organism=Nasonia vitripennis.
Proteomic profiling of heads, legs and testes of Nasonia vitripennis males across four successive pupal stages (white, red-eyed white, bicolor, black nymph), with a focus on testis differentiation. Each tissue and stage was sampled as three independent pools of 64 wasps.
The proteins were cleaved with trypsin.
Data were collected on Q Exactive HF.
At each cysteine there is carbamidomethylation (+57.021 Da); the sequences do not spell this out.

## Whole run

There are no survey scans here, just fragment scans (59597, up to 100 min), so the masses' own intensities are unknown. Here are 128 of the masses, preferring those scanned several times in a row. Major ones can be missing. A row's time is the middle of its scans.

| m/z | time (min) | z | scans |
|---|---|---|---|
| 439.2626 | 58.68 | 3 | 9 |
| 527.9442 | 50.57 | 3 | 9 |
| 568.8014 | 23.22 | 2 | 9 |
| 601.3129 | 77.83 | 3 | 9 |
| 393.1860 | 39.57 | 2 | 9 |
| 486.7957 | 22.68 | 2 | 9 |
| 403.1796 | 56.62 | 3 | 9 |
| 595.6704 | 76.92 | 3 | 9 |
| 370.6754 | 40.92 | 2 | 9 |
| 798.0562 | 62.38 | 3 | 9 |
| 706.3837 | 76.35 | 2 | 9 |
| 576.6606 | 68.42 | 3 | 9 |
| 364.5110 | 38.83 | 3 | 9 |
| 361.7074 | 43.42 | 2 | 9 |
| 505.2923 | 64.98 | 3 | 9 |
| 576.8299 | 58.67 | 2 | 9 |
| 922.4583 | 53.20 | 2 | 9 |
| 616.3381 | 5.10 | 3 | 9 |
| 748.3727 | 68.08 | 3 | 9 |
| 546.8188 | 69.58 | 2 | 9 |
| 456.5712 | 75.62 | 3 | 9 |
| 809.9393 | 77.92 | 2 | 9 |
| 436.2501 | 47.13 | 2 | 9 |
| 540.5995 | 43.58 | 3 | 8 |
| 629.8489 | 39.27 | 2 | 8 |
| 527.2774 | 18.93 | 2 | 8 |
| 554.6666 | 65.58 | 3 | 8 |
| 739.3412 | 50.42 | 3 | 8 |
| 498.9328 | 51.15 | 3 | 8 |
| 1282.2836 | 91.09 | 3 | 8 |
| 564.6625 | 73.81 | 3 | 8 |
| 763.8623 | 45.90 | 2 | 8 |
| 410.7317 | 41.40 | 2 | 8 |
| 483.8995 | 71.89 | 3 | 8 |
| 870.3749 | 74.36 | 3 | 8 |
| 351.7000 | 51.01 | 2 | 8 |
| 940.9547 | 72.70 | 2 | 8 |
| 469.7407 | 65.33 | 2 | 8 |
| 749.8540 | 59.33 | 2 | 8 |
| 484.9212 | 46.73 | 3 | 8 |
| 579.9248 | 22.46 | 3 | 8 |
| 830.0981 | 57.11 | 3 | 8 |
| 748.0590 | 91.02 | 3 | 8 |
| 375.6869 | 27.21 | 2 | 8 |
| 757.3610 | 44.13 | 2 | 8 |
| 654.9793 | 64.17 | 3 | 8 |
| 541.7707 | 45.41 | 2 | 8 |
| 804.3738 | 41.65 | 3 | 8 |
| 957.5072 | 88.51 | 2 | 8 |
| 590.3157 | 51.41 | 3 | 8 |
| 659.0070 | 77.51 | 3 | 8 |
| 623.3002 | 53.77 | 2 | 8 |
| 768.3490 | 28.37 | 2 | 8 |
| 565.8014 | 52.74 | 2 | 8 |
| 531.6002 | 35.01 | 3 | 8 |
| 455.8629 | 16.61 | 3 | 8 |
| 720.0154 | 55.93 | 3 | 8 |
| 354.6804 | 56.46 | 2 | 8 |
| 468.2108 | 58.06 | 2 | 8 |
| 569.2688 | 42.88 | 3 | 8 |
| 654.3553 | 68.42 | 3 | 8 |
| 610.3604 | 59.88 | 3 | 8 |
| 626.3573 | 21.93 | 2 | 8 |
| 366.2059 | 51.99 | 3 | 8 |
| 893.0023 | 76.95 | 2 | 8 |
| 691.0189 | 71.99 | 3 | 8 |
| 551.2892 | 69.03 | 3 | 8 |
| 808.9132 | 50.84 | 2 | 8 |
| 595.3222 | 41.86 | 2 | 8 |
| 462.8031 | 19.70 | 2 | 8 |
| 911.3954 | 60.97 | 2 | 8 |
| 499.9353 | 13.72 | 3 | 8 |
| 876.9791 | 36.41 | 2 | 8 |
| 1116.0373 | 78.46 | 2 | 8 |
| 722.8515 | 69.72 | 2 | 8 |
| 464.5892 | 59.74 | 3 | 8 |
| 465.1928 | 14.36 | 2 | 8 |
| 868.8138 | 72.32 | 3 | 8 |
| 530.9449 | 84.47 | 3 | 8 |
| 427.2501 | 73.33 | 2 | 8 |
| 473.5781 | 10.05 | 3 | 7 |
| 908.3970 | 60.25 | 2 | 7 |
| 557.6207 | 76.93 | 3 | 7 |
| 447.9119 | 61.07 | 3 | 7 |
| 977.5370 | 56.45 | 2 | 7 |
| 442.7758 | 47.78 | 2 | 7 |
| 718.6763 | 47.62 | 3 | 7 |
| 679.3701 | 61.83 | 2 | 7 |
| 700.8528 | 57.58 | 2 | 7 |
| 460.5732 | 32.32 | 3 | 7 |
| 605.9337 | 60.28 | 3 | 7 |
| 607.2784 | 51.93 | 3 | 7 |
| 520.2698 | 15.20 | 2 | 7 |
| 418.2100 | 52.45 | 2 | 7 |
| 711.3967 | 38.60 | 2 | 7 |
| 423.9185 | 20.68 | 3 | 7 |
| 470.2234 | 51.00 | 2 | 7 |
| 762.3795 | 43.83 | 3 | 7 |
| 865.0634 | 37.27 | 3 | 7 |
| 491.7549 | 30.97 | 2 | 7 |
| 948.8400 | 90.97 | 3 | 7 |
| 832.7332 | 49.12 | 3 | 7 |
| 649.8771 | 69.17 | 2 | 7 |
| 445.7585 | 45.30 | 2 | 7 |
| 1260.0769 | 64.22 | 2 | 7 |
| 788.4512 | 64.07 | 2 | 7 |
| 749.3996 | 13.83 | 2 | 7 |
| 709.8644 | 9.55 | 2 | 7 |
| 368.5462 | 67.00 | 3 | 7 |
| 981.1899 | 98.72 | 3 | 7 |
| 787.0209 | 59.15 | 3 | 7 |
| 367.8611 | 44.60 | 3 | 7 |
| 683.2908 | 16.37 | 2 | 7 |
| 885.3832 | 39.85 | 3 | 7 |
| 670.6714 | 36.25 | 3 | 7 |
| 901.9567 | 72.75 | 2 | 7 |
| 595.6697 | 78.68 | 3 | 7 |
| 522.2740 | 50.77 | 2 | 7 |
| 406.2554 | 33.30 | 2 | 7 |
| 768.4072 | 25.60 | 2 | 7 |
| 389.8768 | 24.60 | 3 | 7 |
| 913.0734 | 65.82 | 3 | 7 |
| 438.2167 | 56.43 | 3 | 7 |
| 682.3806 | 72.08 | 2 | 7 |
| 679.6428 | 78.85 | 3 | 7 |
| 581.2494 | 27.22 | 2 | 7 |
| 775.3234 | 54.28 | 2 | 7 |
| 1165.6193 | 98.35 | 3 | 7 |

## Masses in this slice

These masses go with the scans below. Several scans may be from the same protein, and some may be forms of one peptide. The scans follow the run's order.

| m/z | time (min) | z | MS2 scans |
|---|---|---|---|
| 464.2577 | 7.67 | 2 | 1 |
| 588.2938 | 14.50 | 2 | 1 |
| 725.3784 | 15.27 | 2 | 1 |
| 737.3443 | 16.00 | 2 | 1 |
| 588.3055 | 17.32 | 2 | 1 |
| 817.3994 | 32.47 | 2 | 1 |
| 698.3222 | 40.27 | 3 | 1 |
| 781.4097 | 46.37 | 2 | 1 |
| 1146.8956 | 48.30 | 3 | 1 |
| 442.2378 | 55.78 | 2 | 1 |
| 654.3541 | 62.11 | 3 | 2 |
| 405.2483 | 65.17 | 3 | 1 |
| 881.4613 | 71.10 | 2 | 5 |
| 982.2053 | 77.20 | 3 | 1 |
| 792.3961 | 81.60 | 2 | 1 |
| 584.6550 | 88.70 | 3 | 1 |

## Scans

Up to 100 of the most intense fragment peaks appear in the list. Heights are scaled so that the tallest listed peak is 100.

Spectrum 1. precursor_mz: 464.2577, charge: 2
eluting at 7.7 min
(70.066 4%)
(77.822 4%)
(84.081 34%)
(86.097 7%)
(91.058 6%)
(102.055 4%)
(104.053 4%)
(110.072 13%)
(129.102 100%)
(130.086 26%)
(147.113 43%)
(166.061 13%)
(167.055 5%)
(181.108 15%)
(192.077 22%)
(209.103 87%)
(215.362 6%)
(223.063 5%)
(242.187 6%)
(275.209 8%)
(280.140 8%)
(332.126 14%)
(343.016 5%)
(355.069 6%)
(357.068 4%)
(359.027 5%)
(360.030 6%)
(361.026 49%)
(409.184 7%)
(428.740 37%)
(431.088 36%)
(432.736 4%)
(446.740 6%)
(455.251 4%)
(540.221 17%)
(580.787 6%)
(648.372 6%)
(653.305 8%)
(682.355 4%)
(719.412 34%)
Proposed sequence: AHAEMLKK
Confidence: firm, 99%
From: Sorting nexin (100119290, A0A7M7H7L1)
What each peak is: {"84.081": "K-NH3 immonium", "86.097": "L/I immonium", "102.055": "E immonium", "104.053": "M immonium", "110.072": "H immonium", "129.102": "y1-H2O", "130.086": "y1-NH3", "147.113": "y1", "181.108": "a2", "209.103": "b2", "242.187": "internal-LK", "275.209": "y2", "280.140": "b3", "332.126": "internal-AEM", "409.184": "b4", "428.740": "y7++", "455.251": "parent-H2O++", "540.221": "b5", "648.372": "y5", "653.305": "b6", "719.412": "y6"}

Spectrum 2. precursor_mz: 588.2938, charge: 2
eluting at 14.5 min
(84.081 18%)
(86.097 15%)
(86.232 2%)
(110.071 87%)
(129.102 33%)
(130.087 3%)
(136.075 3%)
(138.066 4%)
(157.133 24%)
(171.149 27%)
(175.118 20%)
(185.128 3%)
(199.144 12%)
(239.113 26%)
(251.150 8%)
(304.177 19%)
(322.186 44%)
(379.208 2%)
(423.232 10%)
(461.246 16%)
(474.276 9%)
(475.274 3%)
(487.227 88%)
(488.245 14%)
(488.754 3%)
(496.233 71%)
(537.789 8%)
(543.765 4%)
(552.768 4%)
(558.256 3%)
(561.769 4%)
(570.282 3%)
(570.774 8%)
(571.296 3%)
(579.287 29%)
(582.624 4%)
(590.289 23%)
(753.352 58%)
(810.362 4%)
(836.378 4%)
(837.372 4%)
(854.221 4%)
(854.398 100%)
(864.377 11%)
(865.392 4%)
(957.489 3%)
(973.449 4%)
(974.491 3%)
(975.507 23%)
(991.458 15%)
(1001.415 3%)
Proposed sequence: ALHTYETANR
Confidence: firm, 99%
From: Sorting nexin (100119290, A0A7M7H7L1)
What each peak is: {"86.097": "L/I immonium", "110.071": "H immonium", "136.075": "Y immonium", "157.133": "a2", "175.118": "y1", "185.128": "b2", "239.113": "internal-HT", "251.150": "internal-LH", "304.177": "b3-H2O", "322.186": "b3", "423.232": "b4", "461.246": "y4", "487.227": "y8-H2O++", "496.233": "y8++", "543.765": "y9-H2O++", "552.768": "y9++", "579.287": "parent-H2O++", "590.289": "y5", "753.352": "y6", "837.372": "y7-NH3", "854.398": "y7", "973.449": "y8-H2O", "991.458": "y8"}

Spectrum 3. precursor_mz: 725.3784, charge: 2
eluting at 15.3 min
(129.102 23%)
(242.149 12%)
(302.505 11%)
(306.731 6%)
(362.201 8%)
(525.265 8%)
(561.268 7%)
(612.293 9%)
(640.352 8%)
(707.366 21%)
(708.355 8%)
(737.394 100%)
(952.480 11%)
Proposed sequence: IQQQSQPPPPSSR
Confidence: good, 90%
From: Nuclear receptor corepressor 1 (A0A7M7QXK7)
What each peak is: {"242.149": "b2", "640.352": "y6", "737.394": "y7", "952.480": "y9"}

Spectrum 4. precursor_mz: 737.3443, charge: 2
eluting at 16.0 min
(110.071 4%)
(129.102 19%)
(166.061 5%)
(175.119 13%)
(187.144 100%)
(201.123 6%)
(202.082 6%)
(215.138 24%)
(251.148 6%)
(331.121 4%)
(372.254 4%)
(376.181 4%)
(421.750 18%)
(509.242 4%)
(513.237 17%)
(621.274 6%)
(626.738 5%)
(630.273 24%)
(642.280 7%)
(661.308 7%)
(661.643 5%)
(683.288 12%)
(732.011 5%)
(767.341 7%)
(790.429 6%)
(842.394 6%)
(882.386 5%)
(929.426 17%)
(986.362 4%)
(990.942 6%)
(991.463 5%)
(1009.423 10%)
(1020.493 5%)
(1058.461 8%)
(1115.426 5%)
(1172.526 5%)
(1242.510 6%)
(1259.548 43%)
Proposed sequence: TISNESSLEHNDK
Confidence: firm, 99%
From: Sorting nexin (100119290, A0A7M7H7L1)
What each peak is: {"110.071": "H immonium", "129.102": "y1-H2O", "187.144": "a2", "201.123": "internal-IS", "202.082": "internal-SN", "215.138": "b2", "331.121": "internal-SNE", "376.181": "y3", "513.237": "y4", "621.274": "y11-H2O++", "630.273": "y11++", "642.280": "y5", "842.394": "y7", "929.426": "y8", "1058.461": "y9", "1172.526": "y10", "1242.510": "y11-NH3", "1259.548": "y11"}

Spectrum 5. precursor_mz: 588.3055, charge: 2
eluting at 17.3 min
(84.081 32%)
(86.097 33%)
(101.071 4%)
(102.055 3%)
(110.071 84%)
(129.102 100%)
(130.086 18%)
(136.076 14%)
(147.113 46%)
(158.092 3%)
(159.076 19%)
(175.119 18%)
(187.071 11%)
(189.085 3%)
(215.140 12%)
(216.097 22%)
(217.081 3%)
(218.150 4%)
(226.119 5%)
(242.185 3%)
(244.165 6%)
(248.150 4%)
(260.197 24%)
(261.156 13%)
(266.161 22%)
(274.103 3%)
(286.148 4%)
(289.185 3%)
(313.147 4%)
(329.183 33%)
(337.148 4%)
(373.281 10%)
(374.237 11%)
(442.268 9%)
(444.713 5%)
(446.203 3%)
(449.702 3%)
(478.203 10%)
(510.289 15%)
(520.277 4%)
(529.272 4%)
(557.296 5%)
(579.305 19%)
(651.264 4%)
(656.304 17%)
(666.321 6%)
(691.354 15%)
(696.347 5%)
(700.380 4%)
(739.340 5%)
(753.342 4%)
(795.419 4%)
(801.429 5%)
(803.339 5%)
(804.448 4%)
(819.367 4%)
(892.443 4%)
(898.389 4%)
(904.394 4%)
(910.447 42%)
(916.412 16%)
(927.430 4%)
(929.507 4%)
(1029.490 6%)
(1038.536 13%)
Proposed sequence: HKDVADSYIK
Confidence: firm, 99%
From: Sorting nexin (100119290, A0A7M7H7L1)
What each peak is: {"84.081": "K-NH3 immonium", "86.097": "L/I immonium", "110.071": "H immonium", "129.102": "y1-H2O", "130.086": "y1-NH3", "136.076": "Y immonium", "147.113": "y1", "242.185": "y2-H2O", "248.150": "b2-H2O", "260.197": "y2", "266.161": "b2", "449.702": "b8-H2O++", "510.289": "y4", "579.305": "parent-H2O++", "666.321": "b6", "696.347": "y6", "753.342": "b7", "795.419": "y7", "892.443": "y8-H2O", "898.389": "b8-H2O", "910.447": "y8", "916.412": "b8", "1029.490": "b9", "1038.536": "y9"}
Likely interfering peptide: DASTM[Oxidation]GYM[Oxidation]AAK/2 at m/z 589.25, with b2 187.071, y2 218.150, b3 274.103, y3 289.185, y6 656.304, y7 803.339

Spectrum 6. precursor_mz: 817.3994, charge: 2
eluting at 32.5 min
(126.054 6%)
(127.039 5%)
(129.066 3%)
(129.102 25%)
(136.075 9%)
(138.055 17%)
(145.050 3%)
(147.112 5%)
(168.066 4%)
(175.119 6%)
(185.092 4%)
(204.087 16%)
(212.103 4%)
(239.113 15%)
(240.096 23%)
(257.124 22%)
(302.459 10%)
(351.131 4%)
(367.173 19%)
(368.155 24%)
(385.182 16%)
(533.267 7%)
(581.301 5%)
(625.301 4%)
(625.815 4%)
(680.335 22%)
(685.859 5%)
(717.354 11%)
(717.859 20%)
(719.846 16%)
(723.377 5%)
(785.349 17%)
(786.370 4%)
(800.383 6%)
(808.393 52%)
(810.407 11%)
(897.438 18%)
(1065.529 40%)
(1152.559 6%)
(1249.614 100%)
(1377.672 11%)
Proposed sequence: QQQPSPASSAAAAYTR
Confidence: firm, 99%
From: Nuclear receptor corepressor 1 (A0A7M7QXK7)
What each peak is: {"136.075": "Y immonium", "175.119": "y1", "185.092": "internal-PS", "239.113": "b2-H2O", "240.096": "b2-NH3", "257.124": "b2", "367.173": "b3-H2O", "368.155": "b3-NH3", "385.182": "b3", "533.267": "y11++", "581.301": "y5", "680.335": "y14-H2O++", "723.377": "y7", "808.393": "parent-H2O++", "810.407": "y8", "897.438": "y9", "1065.529": "y11", "1152.559": "y12", "1249.614": "y13", "1377.672": "y14"}

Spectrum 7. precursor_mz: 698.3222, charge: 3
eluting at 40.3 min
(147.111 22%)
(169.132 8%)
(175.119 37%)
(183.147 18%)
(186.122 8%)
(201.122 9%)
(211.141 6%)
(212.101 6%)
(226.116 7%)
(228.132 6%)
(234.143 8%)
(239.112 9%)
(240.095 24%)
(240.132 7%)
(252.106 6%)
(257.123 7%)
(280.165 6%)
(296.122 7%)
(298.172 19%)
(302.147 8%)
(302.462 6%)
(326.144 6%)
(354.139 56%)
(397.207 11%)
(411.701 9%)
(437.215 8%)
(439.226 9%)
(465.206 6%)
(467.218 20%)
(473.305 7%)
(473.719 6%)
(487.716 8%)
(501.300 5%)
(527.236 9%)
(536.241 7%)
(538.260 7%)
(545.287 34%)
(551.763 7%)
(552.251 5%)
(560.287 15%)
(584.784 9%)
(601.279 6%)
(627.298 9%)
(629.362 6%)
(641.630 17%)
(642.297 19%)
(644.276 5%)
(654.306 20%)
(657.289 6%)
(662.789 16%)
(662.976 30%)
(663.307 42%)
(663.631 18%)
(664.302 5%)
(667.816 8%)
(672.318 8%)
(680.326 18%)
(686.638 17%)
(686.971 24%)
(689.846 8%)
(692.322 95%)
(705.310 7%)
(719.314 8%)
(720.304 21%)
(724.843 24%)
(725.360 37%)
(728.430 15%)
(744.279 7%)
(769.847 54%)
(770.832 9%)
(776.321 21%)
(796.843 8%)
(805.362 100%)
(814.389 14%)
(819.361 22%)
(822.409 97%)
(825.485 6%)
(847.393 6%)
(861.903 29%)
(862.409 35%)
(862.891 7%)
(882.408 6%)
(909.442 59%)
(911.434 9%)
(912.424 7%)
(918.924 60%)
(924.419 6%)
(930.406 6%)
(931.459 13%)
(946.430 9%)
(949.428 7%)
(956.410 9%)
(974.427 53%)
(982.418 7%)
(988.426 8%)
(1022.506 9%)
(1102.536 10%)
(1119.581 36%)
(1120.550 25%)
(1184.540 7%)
Proposed sequence: QQNLAVDRGEYNCPLCR
Confidence: good, 90%
From: E3 ubiquitin-protein ligase (A0A7M7QI40)
What each peak is: {"175.119": "y1", "239.112": "b2-H2O", "240.095": "b2-NH3", "257.123": "b2", "354.139": "b3-NH3", "467.218": "b4-NH3", "538.260": "b5-NH3", "545.287": "y4", "662.789": "y10++", "692.322": "parent-H2O+++", "705.310": "y5", "720.304": "y11++", "769.847": "y12++", "796.843": "y13-NH3++", "805.362": "y13++", "819.361": "y6", "861.903": "y14++", "862.409": "y14++ 13C", "918.924": "y15++", "974.427": "y16-NH3++", "982.418": "y7"}
Likely interfering peptide: NVRDSM[Oxidation]GPTPLSPATYTNR/3 at m/z 698.34, with b6 719.314, y6 725.360, y7 822.409, y8 909.442, y10 1119.581

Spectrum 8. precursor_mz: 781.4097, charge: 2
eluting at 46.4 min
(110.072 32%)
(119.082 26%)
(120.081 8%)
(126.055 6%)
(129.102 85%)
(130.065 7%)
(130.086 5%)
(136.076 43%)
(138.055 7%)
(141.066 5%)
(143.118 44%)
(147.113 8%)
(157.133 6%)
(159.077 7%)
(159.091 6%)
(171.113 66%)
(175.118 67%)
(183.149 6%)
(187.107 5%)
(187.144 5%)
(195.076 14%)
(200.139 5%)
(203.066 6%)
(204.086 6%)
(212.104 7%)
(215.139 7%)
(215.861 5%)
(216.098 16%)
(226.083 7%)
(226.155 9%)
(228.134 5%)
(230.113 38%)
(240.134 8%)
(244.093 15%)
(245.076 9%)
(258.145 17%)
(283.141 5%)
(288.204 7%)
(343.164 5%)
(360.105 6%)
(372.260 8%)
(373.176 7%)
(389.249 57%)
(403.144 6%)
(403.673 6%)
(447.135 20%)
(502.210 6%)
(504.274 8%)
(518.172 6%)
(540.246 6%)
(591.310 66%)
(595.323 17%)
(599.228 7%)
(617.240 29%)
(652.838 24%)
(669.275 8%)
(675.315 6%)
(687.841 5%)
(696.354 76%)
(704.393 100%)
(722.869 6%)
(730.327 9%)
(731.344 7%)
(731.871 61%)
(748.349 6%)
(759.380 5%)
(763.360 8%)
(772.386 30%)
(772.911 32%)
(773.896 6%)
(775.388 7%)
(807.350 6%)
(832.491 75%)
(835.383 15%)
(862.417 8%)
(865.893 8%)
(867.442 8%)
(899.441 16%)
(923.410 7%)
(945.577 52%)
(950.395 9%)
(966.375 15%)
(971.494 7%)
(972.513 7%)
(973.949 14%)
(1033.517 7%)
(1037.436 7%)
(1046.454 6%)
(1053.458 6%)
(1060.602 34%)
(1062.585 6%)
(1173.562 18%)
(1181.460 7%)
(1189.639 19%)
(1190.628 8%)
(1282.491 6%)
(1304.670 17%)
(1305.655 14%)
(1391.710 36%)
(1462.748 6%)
Proposed sequence: VASDEDLKLSDTLR
Confidence: firm, 99%
From: Sorting nexin (100119290, A0A7M7H7L1)
What each peak is: {"141.066": "internal-AS-H2O", "143.118": "a2", "159.077": "internal-AS", "171.113": "b2", "175.118": "y1", "187.144": "internal-TL-CO", "203.066": "internal-SD", "215.139": "internal-TL", "240.134": "b3-H2O", "245.076": "internal-DE", "258.145": "b3", "288.204": "y2", "360.105": "internal-DED", "373.176": "b4", "389.249": "y3", "403.144": "internal-ASDE", "447.135": "internal-SDED", "502.210": "b5", "504.274": "y4", "591.310": "y5", "595.323": "y10++", "599.228": "b6-H2O", "617.240": "b6", "652.838": "y11++", "687.841": "y12-NH3++", "696.354": "y12++", "704.393": "y6", "722.869": "y13-H2O++", "730.327": "b7", "731.871": "y13++", "832.491": "y7", "945.577": "y8", "971.494": "b9", "1060.602": "y9", "1173.562": "b11", "1189.639": "y10", "1304.670": "y11", "1391.710": "y12", "1462.748": "y13"}

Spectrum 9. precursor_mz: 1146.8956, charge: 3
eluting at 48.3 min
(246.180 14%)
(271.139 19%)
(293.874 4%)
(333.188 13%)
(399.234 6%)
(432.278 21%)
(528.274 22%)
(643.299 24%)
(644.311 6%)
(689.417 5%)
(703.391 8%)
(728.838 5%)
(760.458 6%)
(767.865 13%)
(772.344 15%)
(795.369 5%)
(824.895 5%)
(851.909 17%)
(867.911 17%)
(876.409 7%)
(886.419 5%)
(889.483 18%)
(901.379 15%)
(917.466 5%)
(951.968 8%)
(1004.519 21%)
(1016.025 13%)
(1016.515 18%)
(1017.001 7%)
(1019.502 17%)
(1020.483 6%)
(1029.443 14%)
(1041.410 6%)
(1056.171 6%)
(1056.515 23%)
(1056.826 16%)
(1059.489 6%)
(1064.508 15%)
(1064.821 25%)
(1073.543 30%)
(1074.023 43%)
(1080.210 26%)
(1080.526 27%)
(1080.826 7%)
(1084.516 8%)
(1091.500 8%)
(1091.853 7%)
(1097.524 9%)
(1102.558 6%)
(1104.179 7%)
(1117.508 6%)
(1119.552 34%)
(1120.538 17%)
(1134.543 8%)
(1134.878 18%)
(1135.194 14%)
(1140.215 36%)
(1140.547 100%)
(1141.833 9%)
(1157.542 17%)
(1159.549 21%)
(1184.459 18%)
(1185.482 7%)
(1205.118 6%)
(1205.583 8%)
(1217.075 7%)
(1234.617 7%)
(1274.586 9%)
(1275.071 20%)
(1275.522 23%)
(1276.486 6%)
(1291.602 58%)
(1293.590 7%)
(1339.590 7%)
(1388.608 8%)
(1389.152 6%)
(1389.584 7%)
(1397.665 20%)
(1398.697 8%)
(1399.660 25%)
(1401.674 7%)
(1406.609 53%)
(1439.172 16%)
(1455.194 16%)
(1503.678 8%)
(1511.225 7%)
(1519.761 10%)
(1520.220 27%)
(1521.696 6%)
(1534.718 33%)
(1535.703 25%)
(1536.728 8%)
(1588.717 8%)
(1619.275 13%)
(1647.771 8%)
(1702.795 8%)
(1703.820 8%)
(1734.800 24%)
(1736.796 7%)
Proposed sequence: unassigned

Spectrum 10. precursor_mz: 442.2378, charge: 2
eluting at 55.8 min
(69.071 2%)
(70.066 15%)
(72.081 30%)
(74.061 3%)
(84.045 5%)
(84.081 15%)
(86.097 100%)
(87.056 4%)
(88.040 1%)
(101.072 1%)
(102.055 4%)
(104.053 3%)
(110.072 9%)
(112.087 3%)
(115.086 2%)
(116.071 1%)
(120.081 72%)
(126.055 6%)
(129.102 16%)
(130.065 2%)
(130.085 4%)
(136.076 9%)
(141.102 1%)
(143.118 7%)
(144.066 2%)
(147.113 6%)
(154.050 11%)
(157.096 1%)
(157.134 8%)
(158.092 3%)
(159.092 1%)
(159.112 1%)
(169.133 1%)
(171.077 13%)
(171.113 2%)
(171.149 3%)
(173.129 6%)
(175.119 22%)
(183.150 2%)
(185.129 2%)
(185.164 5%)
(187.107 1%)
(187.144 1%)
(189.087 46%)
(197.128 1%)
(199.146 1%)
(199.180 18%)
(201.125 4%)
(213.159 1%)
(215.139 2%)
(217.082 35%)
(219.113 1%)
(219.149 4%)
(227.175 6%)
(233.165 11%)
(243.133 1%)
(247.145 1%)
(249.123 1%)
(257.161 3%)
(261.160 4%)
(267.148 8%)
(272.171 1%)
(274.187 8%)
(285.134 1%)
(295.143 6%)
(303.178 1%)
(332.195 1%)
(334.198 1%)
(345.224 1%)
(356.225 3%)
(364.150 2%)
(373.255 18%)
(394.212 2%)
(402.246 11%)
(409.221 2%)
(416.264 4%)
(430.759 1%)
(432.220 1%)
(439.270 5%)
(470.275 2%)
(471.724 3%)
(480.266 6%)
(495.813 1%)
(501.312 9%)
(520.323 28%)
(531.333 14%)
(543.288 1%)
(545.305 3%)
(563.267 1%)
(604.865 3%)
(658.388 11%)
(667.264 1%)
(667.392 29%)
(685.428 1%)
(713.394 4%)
Proposed sequence: SEFFVVR
Confidence: firm, 99%
From: Sorting nexin (100119290, A0A7M7H7L1)
What each peak is: {"72.081": "V immonium", "84.045": "E-H2O immonium", "102.055": "E immonium", "112.087": "R-NH3 immonium", "120.081": "F immonium", "158.092": "y1-NH3", "175.119": "y1", "189.087": "a2", "217.082": "b2", "219.149": "internal-FV-CO", "247.145": "internal-FV", "257.161": "y2-NH3", "267.148": "internal-FF-CO", "274.187": "y2", "295.143": "internal-FF", "334.198": "y5++", "356.225": "y3-NH3", "364.150": "b3", "373.255": "y3", "394.212": "internal-FFV", "520.323": "y4", "667.392": "y5"}
Likely interfering peptide: IRGDTLGIVGLGR/3 at m/z 442.93, with y3 345.224, y4 402.246, y5 501.312, b5 543.288, b7 713.394

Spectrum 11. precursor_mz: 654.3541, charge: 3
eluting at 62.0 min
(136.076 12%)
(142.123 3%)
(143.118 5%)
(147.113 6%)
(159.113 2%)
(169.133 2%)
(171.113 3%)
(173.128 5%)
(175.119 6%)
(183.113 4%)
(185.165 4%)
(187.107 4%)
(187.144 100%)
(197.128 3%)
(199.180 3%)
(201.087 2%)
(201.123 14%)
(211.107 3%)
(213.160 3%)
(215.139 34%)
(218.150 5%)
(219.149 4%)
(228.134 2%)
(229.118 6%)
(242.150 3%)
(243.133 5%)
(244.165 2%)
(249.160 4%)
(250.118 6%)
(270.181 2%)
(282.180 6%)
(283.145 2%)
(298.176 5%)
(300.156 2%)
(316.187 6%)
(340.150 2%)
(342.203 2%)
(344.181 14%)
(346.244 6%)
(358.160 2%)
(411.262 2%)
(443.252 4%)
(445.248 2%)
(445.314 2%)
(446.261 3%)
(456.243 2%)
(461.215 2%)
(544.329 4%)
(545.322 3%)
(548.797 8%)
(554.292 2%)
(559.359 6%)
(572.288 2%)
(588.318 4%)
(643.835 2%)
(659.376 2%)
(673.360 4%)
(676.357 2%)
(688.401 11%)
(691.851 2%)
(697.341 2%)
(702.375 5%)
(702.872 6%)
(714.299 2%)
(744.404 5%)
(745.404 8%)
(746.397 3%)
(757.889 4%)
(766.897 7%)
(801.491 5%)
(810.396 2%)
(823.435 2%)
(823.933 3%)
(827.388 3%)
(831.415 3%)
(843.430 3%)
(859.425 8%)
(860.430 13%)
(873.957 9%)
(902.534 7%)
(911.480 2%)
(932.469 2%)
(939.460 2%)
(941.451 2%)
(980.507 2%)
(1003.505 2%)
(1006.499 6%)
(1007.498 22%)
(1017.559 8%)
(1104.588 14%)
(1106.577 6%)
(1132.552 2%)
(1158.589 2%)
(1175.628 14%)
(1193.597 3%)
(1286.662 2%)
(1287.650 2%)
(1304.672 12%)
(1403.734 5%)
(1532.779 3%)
Proposed sequence: TITLEVEASDTIENVKAK
Confidence: firm, 99%
From: Ubiquitin-ribosomal protein eS31 fusion protein (100115365, A0A7M7QT56)
What each peak is: {"147.113": "y1", "187.144": "a2", "197.128": "b2-H2O", "201.087": "internal-EA", "201.123": "y2-NH3", "211.107": "internal-EV-H2O", "215.139": "b2", "218.150": "y2", "229.118": "internal-EV", "243.133": "internal-LE", "298.176": "b3-H2O", "300.156": "internal-VEA", "316.187": "b3", "340.150": "internal-EVE-H2O", "342.203": "internal-LEV", "344.181": "internal-TLE", "346.244": "y3", "358.160": "internal-EVE", "411.262": "b4-H2O", "443.252": "y8-NH3++", "445.314": "y4", "456.243": "internal-IENV", "559.359": "y5", "588.318": "y11++", "643.835": "y12-H2O++", "688.401": "y6", "702.375": "y13++", "702.872": "y13++ 13C", "757.889": "y14-H2O++", "766.897": "y14++", "801.491": "y7", "823.435": "y15++", "823.933": "y15++ 13C", "873.957": "y16++", "902.534": "y8", "1017.559": "y9", "1104.588": "y10", "1158.589": "y11-NH3", "1175.628": "y11", "1286.662": "y12-H2O", "1287.650": "y12-NH3", "1304.672": "y12", "1403.734": "y13", "1532.779": "y14"}
Likely interfering peptide: NYGFVHLEATGDVNDAIK/3 at m/z 654.99, with y4 446.261, y6 659.376, b7 831.415, y9 932.469, y10 1003.505, y11 1132.552

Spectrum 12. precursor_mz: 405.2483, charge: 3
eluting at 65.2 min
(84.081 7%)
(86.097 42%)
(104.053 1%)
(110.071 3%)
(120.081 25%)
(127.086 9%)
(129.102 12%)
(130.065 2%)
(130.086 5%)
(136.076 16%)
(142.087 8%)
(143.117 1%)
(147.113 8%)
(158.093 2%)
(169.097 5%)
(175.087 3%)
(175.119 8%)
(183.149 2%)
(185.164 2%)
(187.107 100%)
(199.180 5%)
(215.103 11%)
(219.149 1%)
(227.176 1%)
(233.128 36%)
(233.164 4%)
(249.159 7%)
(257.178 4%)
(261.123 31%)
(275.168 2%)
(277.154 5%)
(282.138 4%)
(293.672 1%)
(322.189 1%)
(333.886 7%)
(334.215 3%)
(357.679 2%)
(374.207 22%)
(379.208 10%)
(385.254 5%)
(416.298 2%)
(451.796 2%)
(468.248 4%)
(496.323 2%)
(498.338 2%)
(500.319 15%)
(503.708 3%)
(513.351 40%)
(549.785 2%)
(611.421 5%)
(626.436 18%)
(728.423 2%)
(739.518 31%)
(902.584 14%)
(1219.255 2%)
Proposed sequence: DVPYLLPLRK
Confidence: firm, 99%
From: Tetratricopeptide repeat protein 27 (100122529, A0A7M7G7G3)
What each peak is: {"84.081": "K-NH3 immonium", "86.097": "L/I immonium", "129.102": "y1-H2O", "130.086": "y1-NH3", "136.076": "Y immonium", "147.113": "y1", "187.107": "a2", "199.180": "internal-LL-CO", "215.103": "b2", "227.176": "internal-LL", "233.128": "internal-PY-CO", "249.159": "internal-YL-CO", "257.178": "y4++", "261.123": "internal-PY", "277.154": "internal-YL", "333.886": "y8+++", "374.207": "internal-PYL", "416.298": "y3", "451.796": "y7++", "496.323": "y4-NH3", "500.319": "y8++", "513.351": "y4", "626.436": "y5", "739.518": "y6", "902.584": "y7"}

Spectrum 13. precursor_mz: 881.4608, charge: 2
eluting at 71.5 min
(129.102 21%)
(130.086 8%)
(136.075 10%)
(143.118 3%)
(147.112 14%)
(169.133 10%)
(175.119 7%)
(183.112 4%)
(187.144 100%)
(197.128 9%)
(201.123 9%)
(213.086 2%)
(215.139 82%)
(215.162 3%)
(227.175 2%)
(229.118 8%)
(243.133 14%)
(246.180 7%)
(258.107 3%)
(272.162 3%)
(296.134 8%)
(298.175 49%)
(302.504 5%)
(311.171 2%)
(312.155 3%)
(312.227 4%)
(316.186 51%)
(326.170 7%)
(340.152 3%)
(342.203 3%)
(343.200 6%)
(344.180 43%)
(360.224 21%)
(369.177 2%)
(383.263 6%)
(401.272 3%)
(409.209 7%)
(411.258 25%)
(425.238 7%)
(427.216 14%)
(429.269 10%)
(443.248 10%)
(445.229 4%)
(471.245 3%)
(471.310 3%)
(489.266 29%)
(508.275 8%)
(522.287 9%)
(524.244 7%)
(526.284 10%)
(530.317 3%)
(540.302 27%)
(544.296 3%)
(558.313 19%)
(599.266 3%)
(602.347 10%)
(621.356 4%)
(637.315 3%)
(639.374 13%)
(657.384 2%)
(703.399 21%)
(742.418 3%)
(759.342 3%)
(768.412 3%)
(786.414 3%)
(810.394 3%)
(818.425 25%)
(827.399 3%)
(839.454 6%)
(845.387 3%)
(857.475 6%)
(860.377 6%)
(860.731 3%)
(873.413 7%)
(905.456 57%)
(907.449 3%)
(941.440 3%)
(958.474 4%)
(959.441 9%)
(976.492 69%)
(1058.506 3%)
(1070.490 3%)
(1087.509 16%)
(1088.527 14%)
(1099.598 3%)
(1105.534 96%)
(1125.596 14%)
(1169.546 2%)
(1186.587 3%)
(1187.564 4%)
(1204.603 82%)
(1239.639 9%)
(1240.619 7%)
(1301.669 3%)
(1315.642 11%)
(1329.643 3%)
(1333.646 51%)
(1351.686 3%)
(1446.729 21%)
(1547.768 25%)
Relative to scan 11, this peptide measures about 199.13 Da lighter. The peaks in common include scan 11's b2, b3 and y1. Shifted by that mass: that scan's y4 to 246.180 (y2 here), y5 to 360.224 (y3 here), y6 to 489.266 (y4 here), y7 to 602.347 (y5 here), y8 to 703.399 (y6 here).
Proposed sequence: TITLEVEASDTIENVK
Confidence: firm, 99%
From: Ubiquitin-ribosomal protein eS31 fusion protein (100115365, A0A7M7QT56)
What each peak is: {"129.102": "y1-H2O", "130.086": "y1-NH3", "147.112": "y1", "187.144": "a2", "197.128": "b2-H2O", "201.123": "internal-EV-CO", "215.139": "b2", "229.118": "internal-EV", "243.133": "internal-LE", "246.180": "y2", "298.175": "b3-H2O", "316.186": "b3", "326.170": "internal-TLE-H2O", "342.203": "internal-LEV", "343.200": "y3-NH3", "344.180": "internal-TLE", "360.224": "y3", "401.272": "a4", "411.258": "b4-H2O", "429.269": "b4", "443.248": "internal-TLEV", "471.245": "internal-LEVE", "489.266": "y4", "530.317": "a5", "540.302": "b5-H2O", "558.313": "b5", "602.347": "y5", "639.374": "b6-H2O", "657.384": "b6", "703.399": "y6", "768.412": "b7-H2O", "786.414": "b7", "818.425": "y7", "839.454": "b8-H2O", "905.456": "y8", "958.474": "y9-H2O", "976.492": "y9", "1105.534": "y10", "1186.587": "y11-H2O", "1187.564": "y11-NH3", "1204.603": "y11", "1315.642": "y12-H2O", "1333.646": "y12", "1446.729": "y13", "1547.768": "y14"}

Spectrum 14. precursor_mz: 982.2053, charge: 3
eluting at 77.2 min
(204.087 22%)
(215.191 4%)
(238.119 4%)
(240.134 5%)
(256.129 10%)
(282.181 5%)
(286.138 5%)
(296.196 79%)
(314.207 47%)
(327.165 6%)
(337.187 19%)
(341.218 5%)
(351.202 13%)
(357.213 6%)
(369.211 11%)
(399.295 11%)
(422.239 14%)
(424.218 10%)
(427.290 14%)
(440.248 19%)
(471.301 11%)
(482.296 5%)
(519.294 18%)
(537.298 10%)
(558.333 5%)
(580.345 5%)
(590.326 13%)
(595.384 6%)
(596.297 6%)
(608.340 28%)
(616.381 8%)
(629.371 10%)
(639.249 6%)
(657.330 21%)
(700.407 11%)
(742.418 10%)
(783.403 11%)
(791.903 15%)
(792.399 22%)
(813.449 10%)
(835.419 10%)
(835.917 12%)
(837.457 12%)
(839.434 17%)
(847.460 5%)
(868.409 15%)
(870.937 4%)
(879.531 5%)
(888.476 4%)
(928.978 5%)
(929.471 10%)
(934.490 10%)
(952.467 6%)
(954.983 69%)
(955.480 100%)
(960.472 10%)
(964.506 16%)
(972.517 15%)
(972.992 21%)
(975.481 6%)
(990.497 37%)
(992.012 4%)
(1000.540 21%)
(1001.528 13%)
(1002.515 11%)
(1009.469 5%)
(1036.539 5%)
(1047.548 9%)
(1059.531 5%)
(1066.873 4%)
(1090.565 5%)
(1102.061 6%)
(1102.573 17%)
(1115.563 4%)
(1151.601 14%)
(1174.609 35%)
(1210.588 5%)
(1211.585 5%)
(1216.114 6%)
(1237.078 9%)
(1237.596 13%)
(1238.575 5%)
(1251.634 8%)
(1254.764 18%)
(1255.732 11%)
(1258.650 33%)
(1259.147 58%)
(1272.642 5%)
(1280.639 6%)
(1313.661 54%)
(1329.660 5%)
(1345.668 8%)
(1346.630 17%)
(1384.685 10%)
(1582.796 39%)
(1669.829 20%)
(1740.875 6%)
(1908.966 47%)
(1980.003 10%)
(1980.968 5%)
Proposed sequence: ISLLPAPASIAPAASPTAPTDYHAAAAAVAR as its M+2 isotope
Confidence: firm, 99%
From: Nuclear receptor corepressor 1 (A0A7M7QXK7)
What each peak is: {"238.119": "internal-PAS-H2O", "240.134": "internal-APA", "256.129": "internal-PAS", "282.181": "internal-LPA", "286.138": "internal-SPT", "296.196": "b3-H2O", "314.207": "b3", "327.165": "internal-APAS", "337.187": "internal-PAPA", "369.211": "internal-PASI", "399.295": "a4", "424.218": "internal-PAPAS", "427.290": "b4", "440.248": "internal-PASIA", "558.333": "y6", "595.384": "b6", "629.371": "y7", "657.330": "y13++", "700.407": "y8", "783.403": "y16-NH3++", "791.903": "y16++", "792.399": "y16++ 13C", "835.419": "y17++", "835.917": "y17++ 13C", "837.457": "y9", "870.937": "y18++", "954.983": "y20++", "955.480": "y20++ 13C", "990.497": "y21++", "1000.540": "y10", "1090.565": "y23++", "1115.563": "y11", "1174.609": "y25++", "1255.732": "b14-H2O", "1258.650": "y27++", "1259.147": "y27++ 13C", "1313.661": "y13", "1384.685": "y14", "1582.796": "y16", "1669.829": "y17", "1740.875": "y18", "1908.966": "y20", "1980.003": "y21"}

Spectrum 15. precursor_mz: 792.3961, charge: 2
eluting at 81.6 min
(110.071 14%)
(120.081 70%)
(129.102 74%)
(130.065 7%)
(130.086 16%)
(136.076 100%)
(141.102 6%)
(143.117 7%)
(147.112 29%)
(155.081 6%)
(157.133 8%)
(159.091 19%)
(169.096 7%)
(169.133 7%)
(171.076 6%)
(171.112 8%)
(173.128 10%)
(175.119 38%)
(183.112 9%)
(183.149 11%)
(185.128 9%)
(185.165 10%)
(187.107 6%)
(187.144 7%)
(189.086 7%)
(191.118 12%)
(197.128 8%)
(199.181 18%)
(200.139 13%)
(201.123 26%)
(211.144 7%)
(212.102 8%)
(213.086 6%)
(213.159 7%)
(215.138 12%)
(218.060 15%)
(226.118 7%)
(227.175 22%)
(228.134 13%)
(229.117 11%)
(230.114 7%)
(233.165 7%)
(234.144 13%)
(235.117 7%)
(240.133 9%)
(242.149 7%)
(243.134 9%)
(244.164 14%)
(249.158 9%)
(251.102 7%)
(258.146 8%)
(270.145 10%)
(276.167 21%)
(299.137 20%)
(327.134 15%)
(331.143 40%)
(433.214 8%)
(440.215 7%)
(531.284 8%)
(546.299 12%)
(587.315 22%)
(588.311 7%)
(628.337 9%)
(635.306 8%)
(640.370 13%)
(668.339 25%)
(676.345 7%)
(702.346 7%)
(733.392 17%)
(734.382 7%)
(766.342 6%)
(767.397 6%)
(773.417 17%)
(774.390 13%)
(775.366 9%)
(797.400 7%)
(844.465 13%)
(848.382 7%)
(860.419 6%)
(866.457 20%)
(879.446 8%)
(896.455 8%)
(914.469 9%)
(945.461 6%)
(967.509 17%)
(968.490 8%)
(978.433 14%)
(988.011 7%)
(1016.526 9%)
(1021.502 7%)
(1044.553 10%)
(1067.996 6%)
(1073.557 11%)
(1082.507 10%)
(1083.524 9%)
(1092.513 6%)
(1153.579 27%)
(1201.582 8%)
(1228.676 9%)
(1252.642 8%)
Proposed sequence: CGLVWTPNFVAYR as its M+1 isotope
Confidence: firm, 99%
From: E3 ubiquitin-protein ligase (A0A7M7QI40)
What each peak is: {"120.081": "F immonium", "136.076": "Y immonium", "159.091": "W immonium", "175.119": "y1", "218.060": "b2", "331.143": "b3", "866.457": "y7", "967.509": "y8", "1153.579": "y9", "1252.642": "y10"}

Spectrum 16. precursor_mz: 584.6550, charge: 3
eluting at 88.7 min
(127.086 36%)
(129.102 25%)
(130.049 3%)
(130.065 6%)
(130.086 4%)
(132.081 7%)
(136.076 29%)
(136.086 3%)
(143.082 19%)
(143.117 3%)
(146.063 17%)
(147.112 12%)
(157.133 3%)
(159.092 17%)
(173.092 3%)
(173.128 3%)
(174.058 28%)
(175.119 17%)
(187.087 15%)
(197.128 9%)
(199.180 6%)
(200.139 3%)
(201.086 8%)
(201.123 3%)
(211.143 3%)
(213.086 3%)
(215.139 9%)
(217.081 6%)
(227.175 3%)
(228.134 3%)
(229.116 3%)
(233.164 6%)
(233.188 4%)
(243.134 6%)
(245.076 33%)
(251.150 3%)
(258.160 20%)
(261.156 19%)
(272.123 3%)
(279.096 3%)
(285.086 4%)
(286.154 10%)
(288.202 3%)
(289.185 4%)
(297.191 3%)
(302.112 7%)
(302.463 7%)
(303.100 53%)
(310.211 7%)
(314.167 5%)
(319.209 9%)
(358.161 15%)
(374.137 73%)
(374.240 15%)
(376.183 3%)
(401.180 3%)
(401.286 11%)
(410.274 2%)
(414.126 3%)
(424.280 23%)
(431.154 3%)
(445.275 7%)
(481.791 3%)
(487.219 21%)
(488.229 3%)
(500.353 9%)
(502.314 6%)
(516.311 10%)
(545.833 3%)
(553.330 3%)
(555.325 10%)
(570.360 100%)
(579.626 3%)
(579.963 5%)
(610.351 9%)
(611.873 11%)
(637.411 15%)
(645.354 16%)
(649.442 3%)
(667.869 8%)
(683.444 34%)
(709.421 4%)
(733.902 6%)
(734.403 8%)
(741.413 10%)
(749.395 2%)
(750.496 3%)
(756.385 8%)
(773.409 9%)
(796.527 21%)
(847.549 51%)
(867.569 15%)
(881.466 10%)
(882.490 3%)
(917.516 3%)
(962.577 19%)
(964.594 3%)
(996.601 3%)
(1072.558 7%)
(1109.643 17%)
Proposed sequence: VWDELFDPLHVLLR
Confidence: firm, 99%
From: E3 ubiquitin-protein ligase (A0A7M7QI40)
What each peak is: {"159.092": "W immonium", "175.119": "y1", "258.160": "a2", "286.154": "b2", "288.202": "y2", "319.209": "y5++", "358.161": "internal-DEL", "376.183": "internal-LFD", "401.180": "b3", "401.286": "y3", "424.280": "y7++", "431.154": "internal-WDE", "481.791": "y8++", "500.353": "y4", "555.325": "y9++", "637.411": "y5", "667.869": "y11-NH3++", "733.902": "y12++", "734.403": "y12++ 13C", "750.496": "y6", "847.549": "y7", "962.577": "y8", "1109.643": "y9"}

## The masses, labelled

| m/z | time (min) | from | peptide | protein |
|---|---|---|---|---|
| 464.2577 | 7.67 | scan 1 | AHAEMLKK | Sorting nexin (A0A7M7H7L1) |
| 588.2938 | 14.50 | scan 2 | ALHTYETANR | Sorting nexin (A0A7M7H7L1) |
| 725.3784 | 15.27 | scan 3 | IQQQSQPPPPSSR | Nuclear receptor corepressor 1 (A0A7M7QXK7) |
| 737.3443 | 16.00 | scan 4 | TISNESSLEHNDK | Sorting nexin (A0A7M7H7L1) |
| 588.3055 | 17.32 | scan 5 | HKDVADSYIK | Sorting nexin (A0A7M7H7L1) |
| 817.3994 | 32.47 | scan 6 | QQQPSPASSAAAAYTR | Nuclear receptor corepressor 1 (A0A7M7QXK7) |
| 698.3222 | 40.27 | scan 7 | QQNLAVDRGEYNCPLCR | E3 ubiquitin-protein ligase (A0A7M7QI40) |
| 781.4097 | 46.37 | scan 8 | VASDEDLKLSDTLR | Sorting nexin (A0A7M7H7L1) |
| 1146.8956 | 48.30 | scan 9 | unassigned | - |
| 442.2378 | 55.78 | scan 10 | SEFFVVR | Sorting nexin (A0A7M7H7L1) |
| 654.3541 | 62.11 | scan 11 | TITLEVEASDTIENVKAK | Ubiquitin-ribosomal protein eS31 fusion protein (A0A7M7QT56) |
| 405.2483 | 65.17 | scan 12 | DVPYLLPLRK | Tetratricopeptide repeat protein 27 (A0A7M7G7G3) |
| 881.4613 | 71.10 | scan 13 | TITLEVEASDTIENVK | Ubiquitin-ribosomal protein eS31 fusion protein (A0A7M7QT56) |
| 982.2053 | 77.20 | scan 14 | ISLLPAPASIAPAASPTAPTDYHAAAAAVAR as its M+2 isotope | Nuclear receptor corepressor 1 (A0A7M7QXK7) |
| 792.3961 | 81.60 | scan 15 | CGLVWTPNFVAYR as its M+1 isotope | E3 ubiquitin-protein ligase (A0A7M7QI40) |
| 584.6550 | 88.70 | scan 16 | VWDELFDPLHVLLR | E3 ubiquitin-protein ligase (A0A7M7QI40) |

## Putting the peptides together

- Scans 1, 2, 4, 5, 8 and 10: 6 peptides of Sorting nexin (100119290, A0A7M7H7L1). These scans cover residues 21-33, 65-71, 242-251, 288-301, 320-329 and 394-401 of its 409 residues.
- Scans 3, 6 and 14: 3 peptides of Nuclear receptor corepressor 1 (A0A7M7QXK7). These scans cover residues 278-293, 340-370 and 2343-2355 of its 2689 residues.
- Scans 7, 15 and 16: 3 peptides of E3 ubiquitin-protein ligase (A0A7M7QI40). These scans cover residues 93-105, 778-791 and 1398-1414 of its 1941 residues.
- Scans 11 and 13: 2 peptides of Ubiquitin-ribosomal protein eS31 fusion protein (100115365, A0A7M7QT56). These scans cover residues 12-29 of its 156 residues.